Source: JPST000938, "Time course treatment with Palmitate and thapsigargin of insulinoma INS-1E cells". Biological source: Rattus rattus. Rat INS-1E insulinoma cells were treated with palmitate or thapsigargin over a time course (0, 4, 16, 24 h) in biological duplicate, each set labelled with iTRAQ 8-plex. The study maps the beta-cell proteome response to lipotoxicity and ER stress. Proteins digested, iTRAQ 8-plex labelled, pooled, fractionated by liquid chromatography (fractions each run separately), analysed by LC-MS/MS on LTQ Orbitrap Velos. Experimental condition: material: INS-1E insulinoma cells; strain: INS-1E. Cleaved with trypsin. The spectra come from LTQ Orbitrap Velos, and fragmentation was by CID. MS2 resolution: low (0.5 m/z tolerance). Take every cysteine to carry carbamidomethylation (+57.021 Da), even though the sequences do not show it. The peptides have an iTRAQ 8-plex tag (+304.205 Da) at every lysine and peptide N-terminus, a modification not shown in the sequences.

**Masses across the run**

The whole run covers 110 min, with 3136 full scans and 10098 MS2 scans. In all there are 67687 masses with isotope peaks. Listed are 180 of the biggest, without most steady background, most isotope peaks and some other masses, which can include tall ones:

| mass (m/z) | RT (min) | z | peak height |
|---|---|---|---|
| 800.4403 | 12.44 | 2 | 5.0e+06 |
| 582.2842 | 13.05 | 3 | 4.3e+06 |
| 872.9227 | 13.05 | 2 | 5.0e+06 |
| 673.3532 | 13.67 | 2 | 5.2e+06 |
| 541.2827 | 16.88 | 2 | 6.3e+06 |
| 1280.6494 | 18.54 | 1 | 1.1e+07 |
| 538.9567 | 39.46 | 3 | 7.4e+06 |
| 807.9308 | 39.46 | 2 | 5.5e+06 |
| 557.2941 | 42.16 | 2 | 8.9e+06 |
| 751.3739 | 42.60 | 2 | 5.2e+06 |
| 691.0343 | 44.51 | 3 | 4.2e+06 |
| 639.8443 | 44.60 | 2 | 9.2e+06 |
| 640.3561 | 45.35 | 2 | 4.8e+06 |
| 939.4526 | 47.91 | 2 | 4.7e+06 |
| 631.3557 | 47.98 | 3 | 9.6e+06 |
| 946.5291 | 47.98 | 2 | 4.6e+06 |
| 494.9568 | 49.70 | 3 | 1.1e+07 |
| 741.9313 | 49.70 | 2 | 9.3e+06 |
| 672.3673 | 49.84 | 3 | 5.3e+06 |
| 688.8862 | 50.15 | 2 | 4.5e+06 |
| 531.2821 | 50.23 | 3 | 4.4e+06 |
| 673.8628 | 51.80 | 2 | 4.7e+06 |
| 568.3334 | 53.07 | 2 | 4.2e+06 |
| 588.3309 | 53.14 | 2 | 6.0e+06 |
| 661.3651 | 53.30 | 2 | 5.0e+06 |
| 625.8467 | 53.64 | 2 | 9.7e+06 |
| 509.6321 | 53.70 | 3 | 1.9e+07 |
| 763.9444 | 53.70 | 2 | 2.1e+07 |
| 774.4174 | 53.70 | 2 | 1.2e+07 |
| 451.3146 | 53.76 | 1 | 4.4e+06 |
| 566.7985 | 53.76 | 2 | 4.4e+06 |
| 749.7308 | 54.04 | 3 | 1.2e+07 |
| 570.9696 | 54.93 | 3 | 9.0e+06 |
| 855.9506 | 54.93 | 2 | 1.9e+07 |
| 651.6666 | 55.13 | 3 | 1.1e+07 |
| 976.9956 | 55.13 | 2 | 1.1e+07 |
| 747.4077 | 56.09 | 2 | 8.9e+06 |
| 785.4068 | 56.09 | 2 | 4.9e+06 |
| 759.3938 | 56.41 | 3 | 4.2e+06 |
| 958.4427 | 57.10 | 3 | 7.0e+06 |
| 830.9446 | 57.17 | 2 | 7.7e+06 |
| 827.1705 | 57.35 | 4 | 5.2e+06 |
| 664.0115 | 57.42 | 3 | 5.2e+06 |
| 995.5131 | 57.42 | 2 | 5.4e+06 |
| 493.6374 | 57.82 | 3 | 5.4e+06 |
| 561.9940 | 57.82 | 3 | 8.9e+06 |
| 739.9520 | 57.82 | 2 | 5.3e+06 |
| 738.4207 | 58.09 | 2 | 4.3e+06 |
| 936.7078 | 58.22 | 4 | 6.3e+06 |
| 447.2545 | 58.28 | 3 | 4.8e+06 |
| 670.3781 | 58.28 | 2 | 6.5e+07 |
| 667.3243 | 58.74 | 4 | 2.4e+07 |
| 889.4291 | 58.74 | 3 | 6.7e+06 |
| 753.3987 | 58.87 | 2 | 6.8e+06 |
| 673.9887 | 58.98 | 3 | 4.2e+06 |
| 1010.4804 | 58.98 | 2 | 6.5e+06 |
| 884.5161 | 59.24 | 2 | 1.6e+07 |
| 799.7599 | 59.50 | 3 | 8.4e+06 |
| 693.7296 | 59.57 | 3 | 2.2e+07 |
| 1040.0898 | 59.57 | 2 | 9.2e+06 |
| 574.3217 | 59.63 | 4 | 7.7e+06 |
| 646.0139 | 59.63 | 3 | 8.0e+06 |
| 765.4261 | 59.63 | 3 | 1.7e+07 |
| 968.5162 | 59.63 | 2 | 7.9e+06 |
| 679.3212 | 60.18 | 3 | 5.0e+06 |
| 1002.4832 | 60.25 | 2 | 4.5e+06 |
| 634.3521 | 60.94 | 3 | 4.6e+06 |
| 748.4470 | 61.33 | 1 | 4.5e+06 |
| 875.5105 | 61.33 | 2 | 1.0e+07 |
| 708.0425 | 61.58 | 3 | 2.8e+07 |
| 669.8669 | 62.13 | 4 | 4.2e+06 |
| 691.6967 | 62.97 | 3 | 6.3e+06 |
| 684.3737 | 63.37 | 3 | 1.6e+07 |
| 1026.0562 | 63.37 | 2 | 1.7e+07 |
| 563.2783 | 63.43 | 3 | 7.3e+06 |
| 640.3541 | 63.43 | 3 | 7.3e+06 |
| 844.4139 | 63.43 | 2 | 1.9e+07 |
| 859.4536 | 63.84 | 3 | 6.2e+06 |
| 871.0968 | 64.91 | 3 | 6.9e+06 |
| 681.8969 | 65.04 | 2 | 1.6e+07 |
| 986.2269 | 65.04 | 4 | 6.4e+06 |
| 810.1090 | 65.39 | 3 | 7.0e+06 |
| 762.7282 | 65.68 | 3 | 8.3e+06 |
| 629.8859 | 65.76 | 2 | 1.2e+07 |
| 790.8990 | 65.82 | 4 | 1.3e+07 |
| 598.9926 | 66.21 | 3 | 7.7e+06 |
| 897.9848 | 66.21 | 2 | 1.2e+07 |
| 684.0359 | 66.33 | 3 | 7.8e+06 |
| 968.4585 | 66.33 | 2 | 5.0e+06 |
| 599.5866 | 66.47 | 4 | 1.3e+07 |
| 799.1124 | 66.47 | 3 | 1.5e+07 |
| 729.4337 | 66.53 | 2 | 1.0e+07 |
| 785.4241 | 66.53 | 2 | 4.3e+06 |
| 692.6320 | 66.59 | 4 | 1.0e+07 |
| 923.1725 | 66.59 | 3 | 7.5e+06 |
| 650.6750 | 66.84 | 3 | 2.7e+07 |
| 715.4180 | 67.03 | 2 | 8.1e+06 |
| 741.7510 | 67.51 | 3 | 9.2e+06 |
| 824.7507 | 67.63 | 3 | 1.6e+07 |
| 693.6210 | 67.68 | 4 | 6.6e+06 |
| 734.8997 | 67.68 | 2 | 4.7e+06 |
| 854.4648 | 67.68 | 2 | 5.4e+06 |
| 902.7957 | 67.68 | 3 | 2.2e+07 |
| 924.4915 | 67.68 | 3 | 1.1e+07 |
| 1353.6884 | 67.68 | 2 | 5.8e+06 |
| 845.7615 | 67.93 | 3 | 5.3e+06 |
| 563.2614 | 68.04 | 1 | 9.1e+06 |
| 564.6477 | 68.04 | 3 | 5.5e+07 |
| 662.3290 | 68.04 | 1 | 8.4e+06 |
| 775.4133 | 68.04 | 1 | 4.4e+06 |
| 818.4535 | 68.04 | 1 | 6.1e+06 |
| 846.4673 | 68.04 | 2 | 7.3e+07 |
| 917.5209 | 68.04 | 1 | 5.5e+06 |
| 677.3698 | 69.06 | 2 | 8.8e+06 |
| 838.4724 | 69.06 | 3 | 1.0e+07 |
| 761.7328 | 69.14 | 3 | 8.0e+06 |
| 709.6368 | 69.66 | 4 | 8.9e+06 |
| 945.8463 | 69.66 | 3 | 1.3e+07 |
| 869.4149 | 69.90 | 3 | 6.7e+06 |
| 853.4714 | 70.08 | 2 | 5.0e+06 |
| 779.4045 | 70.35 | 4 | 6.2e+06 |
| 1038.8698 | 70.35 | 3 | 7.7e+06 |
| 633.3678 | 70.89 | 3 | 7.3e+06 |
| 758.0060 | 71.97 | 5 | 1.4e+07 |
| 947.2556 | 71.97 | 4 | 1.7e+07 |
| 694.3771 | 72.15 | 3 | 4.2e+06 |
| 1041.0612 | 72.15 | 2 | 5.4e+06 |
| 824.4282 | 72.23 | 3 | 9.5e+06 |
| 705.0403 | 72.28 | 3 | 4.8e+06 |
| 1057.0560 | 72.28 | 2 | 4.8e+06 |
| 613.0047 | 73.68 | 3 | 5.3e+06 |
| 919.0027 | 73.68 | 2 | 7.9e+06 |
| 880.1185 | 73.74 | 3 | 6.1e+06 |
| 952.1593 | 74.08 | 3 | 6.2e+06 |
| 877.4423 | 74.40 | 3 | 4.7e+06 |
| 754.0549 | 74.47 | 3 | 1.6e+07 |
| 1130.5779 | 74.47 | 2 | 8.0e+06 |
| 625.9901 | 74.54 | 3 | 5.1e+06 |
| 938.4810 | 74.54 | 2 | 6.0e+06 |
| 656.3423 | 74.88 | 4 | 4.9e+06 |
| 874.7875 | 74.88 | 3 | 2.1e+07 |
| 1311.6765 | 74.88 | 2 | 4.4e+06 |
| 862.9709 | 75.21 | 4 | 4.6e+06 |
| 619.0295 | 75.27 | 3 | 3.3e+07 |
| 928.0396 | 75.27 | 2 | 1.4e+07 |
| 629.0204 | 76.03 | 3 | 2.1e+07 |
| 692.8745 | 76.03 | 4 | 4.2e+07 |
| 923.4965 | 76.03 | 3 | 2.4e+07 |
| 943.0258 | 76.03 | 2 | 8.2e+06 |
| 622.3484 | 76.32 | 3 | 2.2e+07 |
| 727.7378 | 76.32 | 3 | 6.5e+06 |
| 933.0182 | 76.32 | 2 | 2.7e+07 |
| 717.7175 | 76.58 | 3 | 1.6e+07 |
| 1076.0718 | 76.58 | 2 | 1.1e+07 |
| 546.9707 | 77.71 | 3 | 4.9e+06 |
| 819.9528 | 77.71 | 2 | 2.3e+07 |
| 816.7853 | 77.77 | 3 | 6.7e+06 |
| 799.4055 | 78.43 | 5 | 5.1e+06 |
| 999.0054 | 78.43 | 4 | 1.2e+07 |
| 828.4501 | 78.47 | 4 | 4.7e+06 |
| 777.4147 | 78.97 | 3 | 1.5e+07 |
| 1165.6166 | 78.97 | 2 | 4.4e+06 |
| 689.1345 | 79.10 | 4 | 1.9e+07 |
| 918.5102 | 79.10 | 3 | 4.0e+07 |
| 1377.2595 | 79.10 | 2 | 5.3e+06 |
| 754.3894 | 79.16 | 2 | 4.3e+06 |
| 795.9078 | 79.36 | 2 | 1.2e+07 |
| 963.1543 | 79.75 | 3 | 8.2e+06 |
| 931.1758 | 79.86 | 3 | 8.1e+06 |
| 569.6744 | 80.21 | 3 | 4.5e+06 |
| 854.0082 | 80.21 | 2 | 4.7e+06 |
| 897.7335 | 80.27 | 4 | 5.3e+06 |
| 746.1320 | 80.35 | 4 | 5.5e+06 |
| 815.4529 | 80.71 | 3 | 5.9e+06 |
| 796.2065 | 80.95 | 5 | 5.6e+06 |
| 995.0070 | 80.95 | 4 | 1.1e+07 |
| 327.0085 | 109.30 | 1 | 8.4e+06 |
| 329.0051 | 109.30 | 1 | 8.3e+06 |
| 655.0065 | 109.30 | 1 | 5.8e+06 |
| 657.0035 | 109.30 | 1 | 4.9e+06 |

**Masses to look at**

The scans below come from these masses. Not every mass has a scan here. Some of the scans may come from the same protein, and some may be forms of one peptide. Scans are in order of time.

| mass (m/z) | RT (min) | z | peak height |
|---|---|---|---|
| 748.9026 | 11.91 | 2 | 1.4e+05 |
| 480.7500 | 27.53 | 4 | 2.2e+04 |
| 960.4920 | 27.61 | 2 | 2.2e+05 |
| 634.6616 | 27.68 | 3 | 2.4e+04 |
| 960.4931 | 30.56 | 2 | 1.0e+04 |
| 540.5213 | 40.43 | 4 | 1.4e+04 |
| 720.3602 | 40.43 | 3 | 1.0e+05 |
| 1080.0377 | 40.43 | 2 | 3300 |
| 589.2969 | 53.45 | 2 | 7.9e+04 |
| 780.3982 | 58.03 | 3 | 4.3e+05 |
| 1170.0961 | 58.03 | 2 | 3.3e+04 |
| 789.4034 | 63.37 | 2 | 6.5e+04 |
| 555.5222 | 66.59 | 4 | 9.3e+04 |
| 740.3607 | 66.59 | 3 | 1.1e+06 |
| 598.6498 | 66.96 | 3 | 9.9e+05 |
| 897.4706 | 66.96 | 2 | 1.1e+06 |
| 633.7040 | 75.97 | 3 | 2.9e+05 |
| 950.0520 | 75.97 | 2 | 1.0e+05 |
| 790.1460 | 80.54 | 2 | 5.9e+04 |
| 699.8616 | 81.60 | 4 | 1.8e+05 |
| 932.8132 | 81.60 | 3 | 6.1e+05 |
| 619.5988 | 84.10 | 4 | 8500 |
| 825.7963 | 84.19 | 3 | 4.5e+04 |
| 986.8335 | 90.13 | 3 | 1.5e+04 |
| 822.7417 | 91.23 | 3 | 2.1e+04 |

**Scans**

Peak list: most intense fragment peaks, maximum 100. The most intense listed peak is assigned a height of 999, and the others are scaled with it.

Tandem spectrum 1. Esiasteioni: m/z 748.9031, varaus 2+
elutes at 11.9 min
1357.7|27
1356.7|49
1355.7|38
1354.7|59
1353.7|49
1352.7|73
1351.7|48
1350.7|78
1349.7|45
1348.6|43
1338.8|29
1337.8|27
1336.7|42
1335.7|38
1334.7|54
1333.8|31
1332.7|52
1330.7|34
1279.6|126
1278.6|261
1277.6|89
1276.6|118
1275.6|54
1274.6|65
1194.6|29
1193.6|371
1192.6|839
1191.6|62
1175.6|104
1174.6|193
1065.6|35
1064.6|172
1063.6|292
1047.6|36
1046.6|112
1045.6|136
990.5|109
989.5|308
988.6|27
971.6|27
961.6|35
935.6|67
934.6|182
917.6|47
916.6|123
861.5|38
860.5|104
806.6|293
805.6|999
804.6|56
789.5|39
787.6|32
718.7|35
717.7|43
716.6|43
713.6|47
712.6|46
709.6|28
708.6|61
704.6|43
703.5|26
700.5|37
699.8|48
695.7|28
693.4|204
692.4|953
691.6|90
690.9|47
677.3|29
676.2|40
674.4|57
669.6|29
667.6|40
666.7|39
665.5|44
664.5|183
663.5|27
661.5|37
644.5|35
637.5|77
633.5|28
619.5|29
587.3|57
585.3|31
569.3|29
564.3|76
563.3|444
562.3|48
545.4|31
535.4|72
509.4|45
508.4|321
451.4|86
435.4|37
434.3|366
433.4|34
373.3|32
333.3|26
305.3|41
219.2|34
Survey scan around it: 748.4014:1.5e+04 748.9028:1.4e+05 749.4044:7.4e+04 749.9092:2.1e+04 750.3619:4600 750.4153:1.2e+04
Match: EEEPAEGK
Match confidence: 0.99
Competing matches: none close
Protein: E2 ubiquitin-conjugating enzyme (Ube2q1, F7FI50, Rattus norvegicus)
Fragment matches:
- 433.4: y1-H2O
- 434.3: b1
- 435.4: b1 M+1
- 451.4: y1
- 508.4: y2
- 509.4: y2 M+1
- 535.4: a2
- 545.4: b2-H2O
- 563.3: b2
- 564.3: b2 M+1
- 619.5: y3-H2O
- 637.5: y3
- 664.5: a3
- 674.4: b3-H2O
- 692.4: b3
- 693.4: b3 M+1
- 787.6: y5-H2O
- 789.5: b4
- 805.6: y5
- 806.6: y5 M+1
- 860.5: b5
- 861.5: b5 M+1
- 916.6: y6-H2O
- 934.6: y6
- 935.6: y6 M+1
- 961.6: a6
- 971.6: b6-H2O
- 989.5: b6
- 990.5: b6 M+1
- 1045.6: y7-H2O
- 1063.6: y7
- 1064.6: y7 M+1

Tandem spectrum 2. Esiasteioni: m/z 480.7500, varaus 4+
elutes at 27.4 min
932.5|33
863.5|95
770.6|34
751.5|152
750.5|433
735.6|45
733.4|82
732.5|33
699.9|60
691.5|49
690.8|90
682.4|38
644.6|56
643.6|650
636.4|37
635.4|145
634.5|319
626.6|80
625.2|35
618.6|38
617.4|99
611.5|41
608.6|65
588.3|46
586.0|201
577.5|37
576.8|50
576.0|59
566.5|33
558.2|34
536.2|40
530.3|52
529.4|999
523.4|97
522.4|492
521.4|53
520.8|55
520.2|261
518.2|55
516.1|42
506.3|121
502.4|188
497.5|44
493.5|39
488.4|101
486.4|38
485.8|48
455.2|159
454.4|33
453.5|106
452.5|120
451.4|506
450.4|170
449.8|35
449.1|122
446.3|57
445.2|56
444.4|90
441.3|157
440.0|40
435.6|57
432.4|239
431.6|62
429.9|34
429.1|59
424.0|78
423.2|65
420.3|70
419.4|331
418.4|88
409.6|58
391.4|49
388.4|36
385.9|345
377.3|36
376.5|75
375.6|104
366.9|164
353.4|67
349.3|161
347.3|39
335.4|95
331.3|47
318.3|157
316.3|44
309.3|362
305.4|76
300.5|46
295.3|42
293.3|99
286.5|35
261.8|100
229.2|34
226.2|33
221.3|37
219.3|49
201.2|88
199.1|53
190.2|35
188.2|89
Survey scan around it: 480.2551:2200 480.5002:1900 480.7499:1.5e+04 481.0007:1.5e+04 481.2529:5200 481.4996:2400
Match: NSEDLSAETM[+15.9949]AK
Match confidence: 0.99
Competing matches: none close
Protein: Protein phosphatase methylesterase 1 (Ppme1, Q4FZT2, Rattus norvegicus)
Fragment matches:
- 261.8: y2++
- 335.4: y3++
- 385.9: y4++
- 419.4: b1
- 420.3: b1 M+1
- 450.4: y5++
- 451.4: y1
- 452.5: y1 M+1
- 485.8: y6++
- 488.4: b2-H2O
- 502.4: b7-H2O++
- 506.3: b2
- 522.4: y2
- 523.4: y2 M+1
- 529.4: y7++
- 586.0: y8++
- 617.4: b3-H2O or b9-H2O++
- 626.6: b9++
- 634.5: y9-H2O++
- 643.6: y9++
- 733.4: b4-NH3
- 750.5: b4
- 863.5: b5

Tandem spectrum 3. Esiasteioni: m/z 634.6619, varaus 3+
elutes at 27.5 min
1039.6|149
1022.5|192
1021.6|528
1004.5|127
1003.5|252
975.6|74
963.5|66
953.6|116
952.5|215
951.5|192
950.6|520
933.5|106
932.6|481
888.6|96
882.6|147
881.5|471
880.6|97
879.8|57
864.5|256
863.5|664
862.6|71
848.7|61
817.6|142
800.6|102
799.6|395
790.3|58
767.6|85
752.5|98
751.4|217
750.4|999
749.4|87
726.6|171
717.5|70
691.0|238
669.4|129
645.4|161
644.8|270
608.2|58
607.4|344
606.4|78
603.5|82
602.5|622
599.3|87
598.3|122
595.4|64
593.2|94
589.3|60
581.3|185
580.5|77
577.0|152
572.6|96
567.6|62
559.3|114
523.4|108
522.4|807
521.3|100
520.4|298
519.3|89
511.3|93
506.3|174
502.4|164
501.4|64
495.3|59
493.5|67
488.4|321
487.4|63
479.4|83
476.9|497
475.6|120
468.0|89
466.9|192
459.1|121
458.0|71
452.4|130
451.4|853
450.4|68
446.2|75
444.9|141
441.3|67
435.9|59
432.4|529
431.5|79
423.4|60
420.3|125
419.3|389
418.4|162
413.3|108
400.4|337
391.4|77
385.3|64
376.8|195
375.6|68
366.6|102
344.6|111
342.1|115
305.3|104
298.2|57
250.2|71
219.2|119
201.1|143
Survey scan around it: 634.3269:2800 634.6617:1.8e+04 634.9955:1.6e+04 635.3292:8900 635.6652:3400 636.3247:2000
Match: no peptide assigned

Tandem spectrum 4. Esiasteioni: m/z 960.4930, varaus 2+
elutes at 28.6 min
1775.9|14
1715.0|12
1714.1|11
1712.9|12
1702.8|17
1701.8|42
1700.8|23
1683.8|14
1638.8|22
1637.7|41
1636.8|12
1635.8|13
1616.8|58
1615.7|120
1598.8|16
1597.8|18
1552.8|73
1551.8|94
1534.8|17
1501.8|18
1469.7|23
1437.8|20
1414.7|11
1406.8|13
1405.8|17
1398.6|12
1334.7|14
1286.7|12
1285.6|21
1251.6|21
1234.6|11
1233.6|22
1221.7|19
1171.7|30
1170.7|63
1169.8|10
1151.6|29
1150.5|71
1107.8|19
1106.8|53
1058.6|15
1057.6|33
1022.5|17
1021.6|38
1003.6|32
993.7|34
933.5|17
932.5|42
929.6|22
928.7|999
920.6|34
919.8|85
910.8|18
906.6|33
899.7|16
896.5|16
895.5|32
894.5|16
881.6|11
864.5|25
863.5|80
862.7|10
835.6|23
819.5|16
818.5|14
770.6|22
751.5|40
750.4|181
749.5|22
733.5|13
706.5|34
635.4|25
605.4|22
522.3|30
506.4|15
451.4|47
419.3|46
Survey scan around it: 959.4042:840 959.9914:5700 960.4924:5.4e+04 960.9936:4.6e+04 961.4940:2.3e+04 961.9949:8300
The same neutral mass as scan 2, in a different charge state. Recurring here: scan 2's b1, b4, b5, y1 and y2.
Match: NSEDLSAETM[+15.9949]AK
Match confidence: 0.99
Competing matches: none close
Protein: Protein phosphatase methylesterase 1 (Ppme1, Q4FZT2, Rattus norvegicus)
Fragment matches:
- 419.3: b1
- 451.4: y1
- 522.3: y2
- 635.4: b3
- 750.4: b4
- 770.6: y4
- 863.5: b5
- 864.5: b5 M+1
- 932.5: b6-H2O
- 1003.6: b7-H2O
- 1021.6: b7
- 1022.5: b7 M+1
- 1057.6: y7
- 1058.6: y7 M+1
- 1150.5: b8
- 1151.6: b8 M+1
- 1170.7: y8
- 1171.7: y8 M+1
- 1233.6: b9-H2O
- 1251.6: b9
- 1285.6: y9
- 1286.7: y9 M+1
- 1398.6: b10
- 1469.7: b11

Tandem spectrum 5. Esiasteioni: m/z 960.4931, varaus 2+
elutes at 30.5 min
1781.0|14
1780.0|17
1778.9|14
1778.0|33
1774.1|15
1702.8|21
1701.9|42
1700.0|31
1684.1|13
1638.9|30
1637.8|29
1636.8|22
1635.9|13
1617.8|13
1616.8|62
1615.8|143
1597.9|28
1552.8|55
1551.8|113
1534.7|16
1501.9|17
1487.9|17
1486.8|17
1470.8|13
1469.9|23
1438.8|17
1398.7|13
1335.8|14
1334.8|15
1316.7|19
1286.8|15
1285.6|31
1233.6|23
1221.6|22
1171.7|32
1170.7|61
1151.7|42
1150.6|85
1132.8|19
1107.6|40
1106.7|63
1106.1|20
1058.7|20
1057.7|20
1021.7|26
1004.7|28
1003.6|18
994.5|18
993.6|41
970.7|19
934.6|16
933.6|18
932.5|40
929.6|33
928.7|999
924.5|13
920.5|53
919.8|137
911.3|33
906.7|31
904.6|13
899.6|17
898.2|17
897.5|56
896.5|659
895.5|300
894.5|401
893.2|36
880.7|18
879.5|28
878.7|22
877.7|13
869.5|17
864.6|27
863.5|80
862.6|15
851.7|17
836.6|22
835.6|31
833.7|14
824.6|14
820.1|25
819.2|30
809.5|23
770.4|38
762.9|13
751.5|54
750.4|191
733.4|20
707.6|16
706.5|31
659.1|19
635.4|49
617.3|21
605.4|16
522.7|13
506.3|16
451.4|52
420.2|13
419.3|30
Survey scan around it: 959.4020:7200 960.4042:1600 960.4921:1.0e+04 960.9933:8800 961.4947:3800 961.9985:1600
The same precursor as scan 4, but 2 min later. Shared peaks include that scan's b5, b7, b8, b11, y1, y4, y7 and y8.
Match: NSEDLSAETM[+15.9949]AK
Match confidence: 0.90
Competing matches: none close
Protein: Protein phosphatase methylesterase 1 (Ppme1, Q4FZT2, Rattus norvegicus)
Fragment matches:
- 419.3: b1
- 451.4: y1
- 617.3: b3-H2O
- 635.4: b3
- 750.4: b4
- 770.4: y4
- 835.6: a5
- 863.5: b5
- 864.6: b5 M+1
- 932.5: b6-H2O
- 993.6: a7
- 1004.7: b7-NH3
- 1021.7: b7
- 1057.7: y7
- 1150.6: b8
- 1151.7: b8 M+1
- 1170.7: y8
- 1171.7: y8 M+1
- 1233.6: b9-H2O
- 1469.9: b11
- 1470.8: b11 M+1

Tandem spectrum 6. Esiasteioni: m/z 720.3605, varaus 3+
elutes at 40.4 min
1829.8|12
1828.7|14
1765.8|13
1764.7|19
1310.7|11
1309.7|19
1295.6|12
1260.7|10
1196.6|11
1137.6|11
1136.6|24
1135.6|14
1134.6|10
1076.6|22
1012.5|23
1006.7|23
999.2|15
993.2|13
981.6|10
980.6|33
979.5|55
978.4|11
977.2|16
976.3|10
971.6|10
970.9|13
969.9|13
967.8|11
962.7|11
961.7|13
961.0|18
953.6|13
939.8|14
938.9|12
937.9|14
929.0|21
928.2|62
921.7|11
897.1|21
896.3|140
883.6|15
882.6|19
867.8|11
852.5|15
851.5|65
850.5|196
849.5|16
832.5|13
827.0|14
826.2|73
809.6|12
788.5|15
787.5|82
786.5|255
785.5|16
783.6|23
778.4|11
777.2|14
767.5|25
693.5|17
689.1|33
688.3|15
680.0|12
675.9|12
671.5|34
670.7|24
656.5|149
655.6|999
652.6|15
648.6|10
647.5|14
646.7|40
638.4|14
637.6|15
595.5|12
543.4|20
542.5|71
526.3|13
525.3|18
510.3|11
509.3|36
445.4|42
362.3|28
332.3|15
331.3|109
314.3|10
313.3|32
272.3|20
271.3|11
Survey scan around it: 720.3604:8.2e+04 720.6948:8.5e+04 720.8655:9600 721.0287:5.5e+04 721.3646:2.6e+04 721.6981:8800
Match: GM[+15.9949]PEDPELAVQEPDRR
Match confidence: 0.99
Competing matches: none close
Protein: Solute carrier family 25 member 44 (Slc25a44, A6J675, Rattus norvegicus)
Fragment matches:
- 272.3: y4++
- 313.3: y2-H2O
- 331.3: y2
- 362.3: b1
- 509.3: b2
- 510.3: b2 M+1
- 542.5: y9++
- 655.6: y11++
- 671.5: b10-H2O++
- 783.6: y6-NH3
- 826.2: y14++
- 850.5: b5
- 851.5: b5 M+1
- 1076.6: b7

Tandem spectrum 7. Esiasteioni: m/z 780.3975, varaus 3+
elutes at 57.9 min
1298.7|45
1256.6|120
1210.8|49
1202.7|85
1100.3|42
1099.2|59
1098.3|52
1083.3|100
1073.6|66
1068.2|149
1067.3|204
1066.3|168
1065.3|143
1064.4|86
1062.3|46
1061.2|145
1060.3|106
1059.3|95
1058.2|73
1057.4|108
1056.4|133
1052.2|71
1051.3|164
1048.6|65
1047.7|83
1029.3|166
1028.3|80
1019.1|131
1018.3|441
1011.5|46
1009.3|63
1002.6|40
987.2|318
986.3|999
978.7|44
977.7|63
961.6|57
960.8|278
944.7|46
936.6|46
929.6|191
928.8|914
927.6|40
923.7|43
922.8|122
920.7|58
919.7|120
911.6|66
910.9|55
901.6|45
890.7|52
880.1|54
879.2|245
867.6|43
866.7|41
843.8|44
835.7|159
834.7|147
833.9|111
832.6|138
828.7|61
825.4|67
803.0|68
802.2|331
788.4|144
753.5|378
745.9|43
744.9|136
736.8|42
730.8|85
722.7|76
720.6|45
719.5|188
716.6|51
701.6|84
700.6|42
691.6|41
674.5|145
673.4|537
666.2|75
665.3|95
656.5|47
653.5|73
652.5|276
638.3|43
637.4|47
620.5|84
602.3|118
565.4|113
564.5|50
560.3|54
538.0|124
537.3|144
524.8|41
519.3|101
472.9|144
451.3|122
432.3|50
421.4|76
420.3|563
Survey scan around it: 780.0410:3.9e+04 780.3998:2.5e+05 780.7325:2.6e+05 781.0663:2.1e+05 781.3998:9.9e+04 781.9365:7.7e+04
Match: DVTVLSM[+15.9949]AEERDLQQER
Match confidence: 0.99
Competing matches: none close
Protein: Zinc finger protein 638 (Zfp638, A0ABK0LYF2, Rattus norvegicus)
Fragment matches:
- 420.3: b1
- 421.4: b1 M+1
- 432.3: y3
- 472.9: y7++
- 519.3: b2
- 537.3: y8++
- 620.5: b3
- 637.4: y10++
- 673.4: y5
- 674.5: y5 M+1
- 719.5: b4
- 720.6: b4 M+1
- 788.4: y6
- 802.2: y13-H2O++
- 832.6: b5
- 833.9: b12++
- 901.6: b6-H2O
- 919.7: b6
- 920.7: b6 M+1
- 960.8: y16++
- 1018.3: b15++
- 1073.6: y8
- 1083.3: b16++
- 1202.7: y9
- 1256.6: y10-NH3

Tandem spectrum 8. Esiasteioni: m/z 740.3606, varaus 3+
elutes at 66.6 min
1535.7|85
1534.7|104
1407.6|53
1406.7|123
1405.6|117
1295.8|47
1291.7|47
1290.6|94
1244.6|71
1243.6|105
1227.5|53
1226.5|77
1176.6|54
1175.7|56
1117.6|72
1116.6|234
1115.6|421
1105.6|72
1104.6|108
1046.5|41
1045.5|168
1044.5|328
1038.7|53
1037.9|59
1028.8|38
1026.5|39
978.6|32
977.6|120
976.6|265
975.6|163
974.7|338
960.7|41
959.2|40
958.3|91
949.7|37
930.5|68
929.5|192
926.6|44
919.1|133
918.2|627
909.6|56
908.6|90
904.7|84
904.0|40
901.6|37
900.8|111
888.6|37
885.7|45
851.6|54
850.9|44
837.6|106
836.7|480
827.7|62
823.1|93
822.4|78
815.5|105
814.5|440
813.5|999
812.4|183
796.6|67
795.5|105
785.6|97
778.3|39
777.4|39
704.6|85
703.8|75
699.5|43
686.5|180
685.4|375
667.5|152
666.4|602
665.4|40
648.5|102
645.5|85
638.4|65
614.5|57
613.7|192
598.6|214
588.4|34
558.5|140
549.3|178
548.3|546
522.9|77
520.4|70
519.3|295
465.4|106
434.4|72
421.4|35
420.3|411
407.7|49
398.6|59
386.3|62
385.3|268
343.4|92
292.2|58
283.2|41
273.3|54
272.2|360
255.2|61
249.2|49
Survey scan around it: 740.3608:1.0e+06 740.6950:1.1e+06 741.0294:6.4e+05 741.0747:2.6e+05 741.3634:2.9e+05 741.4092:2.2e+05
Match: DVFFYQADDEHYIPR
Match confidence: 0.99
Competing matches: none close
Protein: Tubulin gamma-1 chain (Tubg1, P83888, Rattus norvegicus)
Fragment matches:
- 255.2: y2-NH3
- 272.2: y2
- 343.4: y5++
- 385.3: y3
- 386.3: y3 M+1
- 420.3: b1
- 421.4: b1 M+1
- 465.4: y7++
- 519.3: b2
- 520.4: b2 M+1
- 522.9: y8++
- 548.3: y4
- 549.3: y4 M+1
- 558.5: y9++
- 588.4: b7++
- 638.4: a3
- 648.5: b3-H2O
- 666.4: b3
- 685.4: y5
- 686.5: y5 M+1
- 777.4: y12++
- 795.5: b4-H2O
- 813.5: b4
- 814.5: y6
- 815.5: y6 M+1
- 836.7: b11++
- 850.9: y13++
- 900.8: y14++
- 918.2: b12++
- 929.5: y7
- 930.5: y7 M+1
- 974.7: b13++
- 976.6: b5
- 977.6: b5 M+1
- 1044.5: y8
- 1045.5: y8 M+1
- 1104.6: b6
- 1105.6: b6 M+1
- 1115.6: y9
- 1116.6: y9 M+1
- 1175.7: b7
- 1243.6: y10
- 1244.6: y10 M+1
- 1290.6: b8
- 1291.7: b8 M+1
- 1405.6: b9
- 1406.7: y11
- 1407.6: y11 M+1
- 1534.7: b10
- 1535.7: b10 M+1

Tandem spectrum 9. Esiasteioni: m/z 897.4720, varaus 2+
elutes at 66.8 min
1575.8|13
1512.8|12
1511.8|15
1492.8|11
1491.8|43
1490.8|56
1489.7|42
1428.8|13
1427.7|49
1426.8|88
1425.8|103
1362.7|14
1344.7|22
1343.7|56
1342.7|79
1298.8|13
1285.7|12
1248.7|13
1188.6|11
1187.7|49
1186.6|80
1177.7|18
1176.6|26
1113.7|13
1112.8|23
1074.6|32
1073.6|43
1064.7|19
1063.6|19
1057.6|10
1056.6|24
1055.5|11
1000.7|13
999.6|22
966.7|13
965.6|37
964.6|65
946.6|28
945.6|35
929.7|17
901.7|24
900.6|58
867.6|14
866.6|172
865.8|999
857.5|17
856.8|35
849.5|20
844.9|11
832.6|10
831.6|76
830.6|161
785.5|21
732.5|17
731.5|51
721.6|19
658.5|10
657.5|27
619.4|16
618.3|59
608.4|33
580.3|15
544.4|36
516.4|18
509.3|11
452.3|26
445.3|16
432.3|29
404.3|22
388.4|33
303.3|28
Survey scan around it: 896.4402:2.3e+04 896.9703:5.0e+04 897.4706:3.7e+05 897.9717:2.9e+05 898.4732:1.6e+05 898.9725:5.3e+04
Match: M[+15.9949]GVIQDVLGEEQR
Match confidence: 0.99
Competing matches: none close
Protein: Rho GTPase-activating protein 35 (Arhgap35, P81128, Rattus norvegicus)
Fragment matches:
- 303.3: y2
- 432.3: y3
- 452.3: b1
- 544.4: y4-NH3
- 608.4: b3
- 618.3: y5
- 619.4: y5 M+1
- 731.5: y6
- 732.5: y6 M+1
- 830.6: y7
- 945.6: y8
- 964.6: b6
- 965.6: b6 M+1
- 1056.6: y9-NH3
- 1057.6: y9-NH3 M+1
- 1063.6: b7
- 1073.6: y9
- 1074.6: y9 M+1
- 1176.6: b8
- 1177.7: b8 M+1
- 1186.6: y10
- 1187.7: y10 M+1
- 1342.7: y12
- 1343.7: y12 M+1
- 1362.7: b10
- 1491.8: b11
- 1492.8: b11 M+1

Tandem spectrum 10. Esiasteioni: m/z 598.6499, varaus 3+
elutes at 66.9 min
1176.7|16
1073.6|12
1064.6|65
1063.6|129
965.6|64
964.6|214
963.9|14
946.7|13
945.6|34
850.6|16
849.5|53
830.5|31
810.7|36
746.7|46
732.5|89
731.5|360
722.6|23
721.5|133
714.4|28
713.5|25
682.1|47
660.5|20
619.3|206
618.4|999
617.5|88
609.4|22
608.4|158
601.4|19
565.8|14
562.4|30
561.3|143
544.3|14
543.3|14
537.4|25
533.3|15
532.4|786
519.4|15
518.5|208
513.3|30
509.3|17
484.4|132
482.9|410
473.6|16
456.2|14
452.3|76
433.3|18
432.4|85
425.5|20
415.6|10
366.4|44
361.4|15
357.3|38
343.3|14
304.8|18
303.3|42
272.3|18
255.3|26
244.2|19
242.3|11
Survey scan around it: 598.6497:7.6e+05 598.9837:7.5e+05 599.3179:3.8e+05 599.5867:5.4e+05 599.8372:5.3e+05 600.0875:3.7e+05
Same neutral mass as scan 9, in a different charge state and at about the same time. The peaks in common include scan 9's b7, y2, y3, y5, y6, y7, y8 and y9.
Match: M[+15.9949]GVIQDVLGEEQR
Match confidence: 0.99
Competing matches: none close
Protein: Rho GTPase-activating protein 35 (Arhgap35, P81128, Rattus norvegicus)
Fragment matches:
- 303.3: y2
- 357.3: y6-H2O++
- 366.4: y6++
- 432.4: y3
- 433.3: y3 M+1
- 452.3: b1
- 482.9: b6++
- 532.4: b7++
- 537.4: y9++
- 561.3: y4
- 562.4: y4 M+1
- 608.4: b3
- 609.4: b3 M+1
- 617.5: b9++
- 618.4: y5
- 619.3: y5 M+1
- 682.1: b10++
- 713.5: y6-H2O
- 714.4: y6-NH3
- 721.5: b4
- 722.6: b4 M+1
- 731.5: y6
- 732.5: y6 M+1
- 746.7: b11++
- 810.7: b12++
- 830.5: y7
- 849.5: b5
- 850.6: b5 M+1
- 945.6: y8
- 946.7: y8 M+1
- 964.6: b6
- 965.6: b6 M+1
- 1063.6: b7
- 1064.6: b7 M+1
- 1073.6: y9

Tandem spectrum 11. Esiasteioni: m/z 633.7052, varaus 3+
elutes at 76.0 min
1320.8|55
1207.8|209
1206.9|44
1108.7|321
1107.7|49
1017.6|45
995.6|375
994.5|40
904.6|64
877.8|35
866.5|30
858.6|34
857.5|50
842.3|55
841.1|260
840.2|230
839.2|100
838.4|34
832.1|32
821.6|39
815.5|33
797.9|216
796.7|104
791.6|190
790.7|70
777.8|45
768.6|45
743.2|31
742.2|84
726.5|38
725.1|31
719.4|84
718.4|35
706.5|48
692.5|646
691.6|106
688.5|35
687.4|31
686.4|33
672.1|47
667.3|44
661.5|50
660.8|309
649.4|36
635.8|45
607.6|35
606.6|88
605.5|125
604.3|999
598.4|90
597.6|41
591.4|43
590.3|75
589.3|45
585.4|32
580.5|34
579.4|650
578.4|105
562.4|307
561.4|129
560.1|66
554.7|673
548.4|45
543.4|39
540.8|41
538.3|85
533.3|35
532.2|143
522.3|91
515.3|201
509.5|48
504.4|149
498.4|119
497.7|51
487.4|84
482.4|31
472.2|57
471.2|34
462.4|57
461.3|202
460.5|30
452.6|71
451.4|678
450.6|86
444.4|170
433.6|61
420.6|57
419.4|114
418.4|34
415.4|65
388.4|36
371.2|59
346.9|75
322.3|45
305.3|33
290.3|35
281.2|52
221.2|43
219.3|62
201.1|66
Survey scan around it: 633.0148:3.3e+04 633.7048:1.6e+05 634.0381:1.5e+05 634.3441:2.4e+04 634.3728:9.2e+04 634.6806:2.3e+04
Match: DGELFEIVIQK
Match confidence: 0.99
Competing matches: none close
Protein: Neuralized-like protein 4 (Neurl4, D4A198, Rattus norvegicus)
Fragment matches:
- 451.4: y1
- 498.4: b6++
- 554.7: b7++
- 561.4: y2-H2O
- 578.4: a3
- 579.4: y2
- 580.5: y2 M+1
- 604.3: b8++
- 660.8: b9++
- 692.5: y3
- 719.4: b4
- 791.6: y4
- 866.5: b5
- 904.6: y5
- 995.6: b6
- 1108.7: b7
- 1207.8: b8
- 1320.8: b9

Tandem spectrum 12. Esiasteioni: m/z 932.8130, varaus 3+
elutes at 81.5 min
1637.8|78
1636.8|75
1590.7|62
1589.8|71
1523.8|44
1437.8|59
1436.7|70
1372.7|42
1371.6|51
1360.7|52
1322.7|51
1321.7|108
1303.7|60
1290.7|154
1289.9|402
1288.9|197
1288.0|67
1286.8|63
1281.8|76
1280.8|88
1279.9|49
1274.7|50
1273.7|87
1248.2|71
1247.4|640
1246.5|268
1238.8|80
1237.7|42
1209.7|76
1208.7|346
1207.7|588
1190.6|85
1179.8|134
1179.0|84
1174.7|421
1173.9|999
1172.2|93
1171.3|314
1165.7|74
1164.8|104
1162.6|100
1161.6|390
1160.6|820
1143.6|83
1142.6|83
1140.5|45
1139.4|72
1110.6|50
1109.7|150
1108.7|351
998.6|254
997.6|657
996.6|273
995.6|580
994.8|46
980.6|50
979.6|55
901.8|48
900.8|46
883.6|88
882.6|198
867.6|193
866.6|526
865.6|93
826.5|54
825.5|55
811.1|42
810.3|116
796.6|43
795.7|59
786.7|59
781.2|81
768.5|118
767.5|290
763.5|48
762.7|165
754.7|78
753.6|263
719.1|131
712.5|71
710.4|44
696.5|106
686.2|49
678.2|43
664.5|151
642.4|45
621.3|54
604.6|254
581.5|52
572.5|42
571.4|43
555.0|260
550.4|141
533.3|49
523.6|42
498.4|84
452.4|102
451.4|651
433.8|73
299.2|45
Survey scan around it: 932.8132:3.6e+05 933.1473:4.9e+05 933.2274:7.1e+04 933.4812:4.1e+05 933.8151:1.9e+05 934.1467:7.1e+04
Match: GGNYAVELVNDSLYDW[+31.9898]NVK
Match confidence: 0.90
Competing matches: none close
Protein: E2 ubiquitin-conjugating enzyme (Ube2q1, F7FI50, Rattus norvegicus)
Fragment matches:
- 451.4: y1
- 452.4: y1 M+1
- 498.4: b7++
- 533.3: b3
- 550.4: y2
- 555.0: b8++
- 604.6: b9++
- 664.5: y3
- 696.5: b4
- 719.1: b11++
- 753.6: b12-H2O++
- 762.7: b12++
- 767.5: b5
- 768.5: b5 M+1
- 795.7: y10++
- 810.3: b13-H2O++
- 865.6: y4-NH3
- 866.6: b6
- 867.6: b6 M+1
- 882.6: y4
- 883.6: y4 M+1
- 901.8: y12++
- 979.6: y5-H2O
- 995.6: b7
- 996.6: b7 M+1
- 997.6: y5
- 998.6: y5 M+1
- 1108.7: b8
- 1109.7: b8 M+1
- 1142.6: y6-H2O
- 1160.6: y6
- 1161.6: y6 M+1
- 1164.8: b18-H2O++
- 1173.9: b18++
- 1207.7: b9
- 1208.7: b9 M+1
- 1273.7: y7
- 1274.7: y7 M+1
- 1303.7: b10-H2O
- 1321.7: b10
- 1322.7: b10 M+1
- 1360.7: y8
- 1436.7: b11
- 1437.8: b11 M+1
- 1523.8: b12
- 1589.8: y10
- 1590.7: y10 M+1
- 1636.8: b13
- 1637.8: b13 M+1

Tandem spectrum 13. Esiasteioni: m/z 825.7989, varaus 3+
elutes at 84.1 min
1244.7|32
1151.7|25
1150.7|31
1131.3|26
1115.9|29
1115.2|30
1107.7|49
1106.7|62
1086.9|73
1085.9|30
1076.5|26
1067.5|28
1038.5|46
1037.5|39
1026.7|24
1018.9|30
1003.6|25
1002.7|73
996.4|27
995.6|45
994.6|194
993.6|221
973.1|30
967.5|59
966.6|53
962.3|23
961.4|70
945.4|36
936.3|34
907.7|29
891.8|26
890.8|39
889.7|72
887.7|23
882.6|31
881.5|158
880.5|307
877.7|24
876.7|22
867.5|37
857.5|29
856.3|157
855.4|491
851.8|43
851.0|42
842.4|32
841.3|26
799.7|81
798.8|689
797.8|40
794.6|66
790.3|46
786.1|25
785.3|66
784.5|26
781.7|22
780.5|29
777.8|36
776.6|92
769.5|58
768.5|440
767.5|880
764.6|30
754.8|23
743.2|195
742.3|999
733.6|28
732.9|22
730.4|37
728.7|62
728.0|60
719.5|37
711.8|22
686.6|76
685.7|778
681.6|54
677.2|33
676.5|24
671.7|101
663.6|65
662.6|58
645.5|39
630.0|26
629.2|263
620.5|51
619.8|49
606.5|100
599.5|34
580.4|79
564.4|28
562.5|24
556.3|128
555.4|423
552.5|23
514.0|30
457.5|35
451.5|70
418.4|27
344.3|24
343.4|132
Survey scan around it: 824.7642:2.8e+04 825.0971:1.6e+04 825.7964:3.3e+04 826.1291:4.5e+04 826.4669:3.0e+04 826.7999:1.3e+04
Match: VSDLHGLTELILLPDPDPAR
Match confidence: 0.99
Competing matches: none close
Protein: Potassium channel subfamily K member 6 (Kcnk6, G3V8R8, Rattus norvegicus)
Fragment matches:
- 343.4: y3
- 555.4: y5
- 556.3: y5 M+1
- 606.5: b3
- 629.2: b9++
- 685.7: b10++
- 719.5: b4
- 742.3: b11++
- 767.5: y7
- 768.5: y7 M+1
- 798.8: b12++
- 855.4: b13++
- 880.5: y8
- 881.5: y8 M+1
- 993.6: y9
- 1026.7: b7
- 1106.7: y10
- 1107.7: y10 M+1

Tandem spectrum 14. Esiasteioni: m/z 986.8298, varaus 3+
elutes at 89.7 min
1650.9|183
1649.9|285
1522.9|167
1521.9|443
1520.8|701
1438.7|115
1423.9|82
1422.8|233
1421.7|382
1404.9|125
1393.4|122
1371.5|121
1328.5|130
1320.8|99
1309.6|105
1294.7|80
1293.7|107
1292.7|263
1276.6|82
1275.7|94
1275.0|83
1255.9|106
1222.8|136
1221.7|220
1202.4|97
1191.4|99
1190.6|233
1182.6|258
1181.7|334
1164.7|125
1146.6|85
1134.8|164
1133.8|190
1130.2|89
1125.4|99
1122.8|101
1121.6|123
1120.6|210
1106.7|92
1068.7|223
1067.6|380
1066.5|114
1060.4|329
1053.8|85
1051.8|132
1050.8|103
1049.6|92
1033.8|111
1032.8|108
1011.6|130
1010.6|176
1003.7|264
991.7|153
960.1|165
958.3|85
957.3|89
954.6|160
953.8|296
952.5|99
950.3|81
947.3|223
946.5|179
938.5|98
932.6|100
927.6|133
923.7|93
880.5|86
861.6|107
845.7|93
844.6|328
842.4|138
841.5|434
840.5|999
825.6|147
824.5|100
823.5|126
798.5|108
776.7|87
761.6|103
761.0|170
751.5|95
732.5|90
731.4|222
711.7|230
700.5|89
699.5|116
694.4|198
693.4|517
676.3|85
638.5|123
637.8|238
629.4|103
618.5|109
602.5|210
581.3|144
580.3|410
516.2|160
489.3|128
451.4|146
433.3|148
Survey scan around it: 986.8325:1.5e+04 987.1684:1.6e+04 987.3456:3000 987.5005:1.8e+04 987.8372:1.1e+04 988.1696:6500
Match: AIELLM[+15.9949]ETAEVEQNGGLFIM[+15.9949]NGSR
Match confidence: 0.99
Competing matches: none close
Protein: Phosphorylated adapter RNA export protein (Phax, Q63068, Rattus norvegicus)
Fragment matches:
- 433.3: y4
- 489.3: b2
- 580.3: y5
- 581.3: y5 M+1
- 618.5: b3
- 676.3: y6-NH3
- 693.4: y6
- 694.4: y6 M+1
- 731.4: b4
- 732.5: b4 M+1
- 840.5: y7
- 841.5: y7 M+1
- 844.6: b5
- 845.7: b5 M+1
- 946.5: b14++
- 991.7: b6
- 1003.7: b16++
- 1010.6: y9
- 1011.6: y9 M+1
- 1060.4: b17++
- 1067.6: y10
- 1068.7: y10 M+1
- 1120.6: b7
- 1121.6: b7 M+1
- 1133.8: b18++
- 1181.7: y11
- 1182.6: y11 M+1
- 1221.7: b8
- 1222.8: b8 M+1
- 1292.7: b9
- 1293.7: b9 M+1
- 1309.6: y12
- 1320.8: b21++
- 1421.7: b10
- 1422.8: b10 M+1
- 1438.7: y13
- 1520.8: b11
- 1521.9: b11 M+1
- 1649.9: b12
- 1650.9: b12 M+1

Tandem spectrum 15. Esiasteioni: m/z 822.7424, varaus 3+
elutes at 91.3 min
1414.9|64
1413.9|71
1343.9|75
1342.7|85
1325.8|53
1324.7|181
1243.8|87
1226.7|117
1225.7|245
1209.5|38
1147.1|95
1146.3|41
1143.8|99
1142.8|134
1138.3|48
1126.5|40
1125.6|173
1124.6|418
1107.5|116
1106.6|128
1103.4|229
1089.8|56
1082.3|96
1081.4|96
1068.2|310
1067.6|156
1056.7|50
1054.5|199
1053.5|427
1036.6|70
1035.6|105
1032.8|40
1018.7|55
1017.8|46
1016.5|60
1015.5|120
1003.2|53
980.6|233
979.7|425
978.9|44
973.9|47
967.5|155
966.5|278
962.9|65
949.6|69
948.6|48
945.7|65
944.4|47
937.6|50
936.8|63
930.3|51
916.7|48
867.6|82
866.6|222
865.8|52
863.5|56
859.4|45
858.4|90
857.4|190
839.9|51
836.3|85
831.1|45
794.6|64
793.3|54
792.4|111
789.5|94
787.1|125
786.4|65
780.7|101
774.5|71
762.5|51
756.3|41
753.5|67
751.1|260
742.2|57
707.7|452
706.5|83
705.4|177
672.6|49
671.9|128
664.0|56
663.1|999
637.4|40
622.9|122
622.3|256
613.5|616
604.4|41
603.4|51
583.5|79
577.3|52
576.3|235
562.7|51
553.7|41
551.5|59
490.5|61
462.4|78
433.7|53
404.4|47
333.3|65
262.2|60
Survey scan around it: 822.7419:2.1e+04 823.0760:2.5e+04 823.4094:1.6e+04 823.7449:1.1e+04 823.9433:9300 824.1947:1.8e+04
Match: VFSDIIYTVASCTENEASR
Match confidence: 0.99
Competing matches: none close
Protein: THO complex subunit 2 (Thoc2, A0A0G2K8V3, Rattus norvegicus)
Fragment matches:
- 262.2: y2
- 333.3: y3
- 404.4: b1
- 462.4: y4
- 551.5: b2
- 576.3: y5
- 577.3: y5 M+1
- 663.1: y12++ or b9-H2O++
- 671.9: b9++
- 705.4: y6
- 706.5: y6 M+1
- 707.7: b10++
- 751.1: b11++
- 753.5: b4
- 789.5: y7-NH3
- 831.1: b12++
- 857.4: y15++
- 866.6: b5
- 867.6: b5 M+1
- 966.5: y8
- 967.5: y8 M+1
- 979.7: b6
- 980.6: b6 M+1
- 1003.2: b15++
- 1053.5: y9
- 1054.5: y9 M+1
- 1067.6: b16++
- 1103.4: b17++
- 1106.6: y10-H2O
- 1124.6: y10
- 1125.6: y10 M+1
- 1142.8: b7
- 1143.8: b7 M+1
- 1225.7: b8-H2O
- 1226.7: b8-H2O M+1
- 1243.8: b8
- 1324.7: y12
- 1325.8: y12 M+1
- 1413.9: b10
- 1414.9: b10 M+1

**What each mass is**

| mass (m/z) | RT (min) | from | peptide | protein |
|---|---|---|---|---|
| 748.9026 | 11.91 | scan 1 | EEEPAEGK | Ube2q1 |
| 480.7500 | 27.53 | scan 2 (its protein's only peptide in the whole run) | NSEDLSAETM[+15.9949]AK | Ppme1 (rests on one peptide) |
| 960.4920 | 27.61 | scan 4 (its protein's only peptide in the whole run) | NSEDLSAETM[+15.9949]AK | Ppme1 (rests on one peptide) |
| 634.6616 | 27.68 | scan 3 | unassigned | - |
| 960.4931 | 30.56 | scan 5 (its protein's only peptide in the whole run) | NSEDLSAETM[+15.9949]AK | Ppme1 (rests on one peptide) |
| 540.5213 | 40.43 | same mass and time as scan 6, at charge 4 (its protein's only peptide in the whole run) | GM[+15.9949]PEDPELAVQEPDRR | Slc25a44 (rests on one peptide) |
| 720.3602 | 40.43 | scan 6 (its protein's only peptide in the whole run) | GM[+15.9949]PEDPELAVQEPDRR | Slc25a44 (rests on one peptide) |
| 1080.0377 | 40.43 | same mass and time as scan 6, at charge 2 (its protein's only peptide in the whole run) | GM[+15.9949]PEDPELAVQEPDRR | Slc25a44 (rests on one peptide) |
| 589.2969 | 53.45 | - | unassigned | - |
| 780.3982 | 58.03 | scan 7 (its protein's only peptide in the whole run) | DVTVLSM[+15.9949]AEERDLQQER | Zfp638 (rests on one peptide) |
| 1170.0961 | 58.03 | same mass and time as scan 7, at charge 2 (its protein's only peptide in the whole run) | DVTVLSM[+15.9949]AEERDLQQER | Zfp638 (rests on one peptide) |
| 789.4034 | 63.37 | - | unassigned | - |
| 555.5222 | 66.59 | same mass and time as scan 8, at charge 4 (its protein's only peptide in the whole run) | DVFFYQADDEHYIPR | Tubg1 (rests on one peptide) |
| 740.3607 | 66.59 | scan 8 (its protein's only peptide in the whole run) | DVFFYQADDEHYIPR | Tubg1 (rests on one peptide) |
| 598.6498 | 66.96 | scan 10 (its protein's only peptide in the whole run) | M[+15.9949]GVIQDVLGEEQR | Arhgap35 (rests on one peptide) |
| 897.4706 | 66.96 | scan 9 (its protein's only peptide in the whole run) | M[+15.9949]GVIQDVLGEEQR | Arhgap35 (rests on one peptide) |
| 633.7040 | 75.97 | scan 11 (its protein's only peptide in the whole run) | DGELFEIVIQK | Neurl4 (rests on one peptide) |
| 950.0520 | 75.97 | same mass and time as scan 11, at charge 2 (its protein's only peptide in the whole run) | DGELFEIVIQK | Neurl4 (rests on one peptide) |
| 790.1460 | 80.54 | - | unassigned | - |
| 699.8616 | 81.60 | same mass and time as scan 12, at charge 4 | GGNYAVELVNDSLYDW[+31.9898]NVK | Ube2q1 |
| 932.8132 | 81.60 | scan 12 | GGNYAVELVNDSLYDW[+31.9898]NVK | Ube2q1 |
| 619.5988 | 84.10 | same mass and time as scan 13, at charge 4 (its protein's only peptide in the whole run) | VSDLHGLTELILLPDPDPAR | Kcnk6 (rests on one peptide) |
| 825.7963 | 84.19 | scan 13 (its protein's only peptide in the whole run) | VSDLHGLTELILLPDPDPAR | Kcnk6 (rests on one peptide) |
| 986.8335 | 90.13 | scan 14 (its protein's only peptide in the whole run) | AIELLM[+15.9949]ETAEVEQNGGLFIM[+15.9949]NGSR | Phax (rests on one peptide) |
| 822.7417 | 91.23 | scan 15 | VFSDIIYTVASCTENEASR | Thoc2 |

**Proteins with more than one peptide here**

- Scans 1 and 12: 2 peptides of E2 ubiquitin-conjugating enzyme (Ube2q1, F7FI50, Rattus norvegicus). These scans cover residues 208-215 and 271-289 of its 422 residues.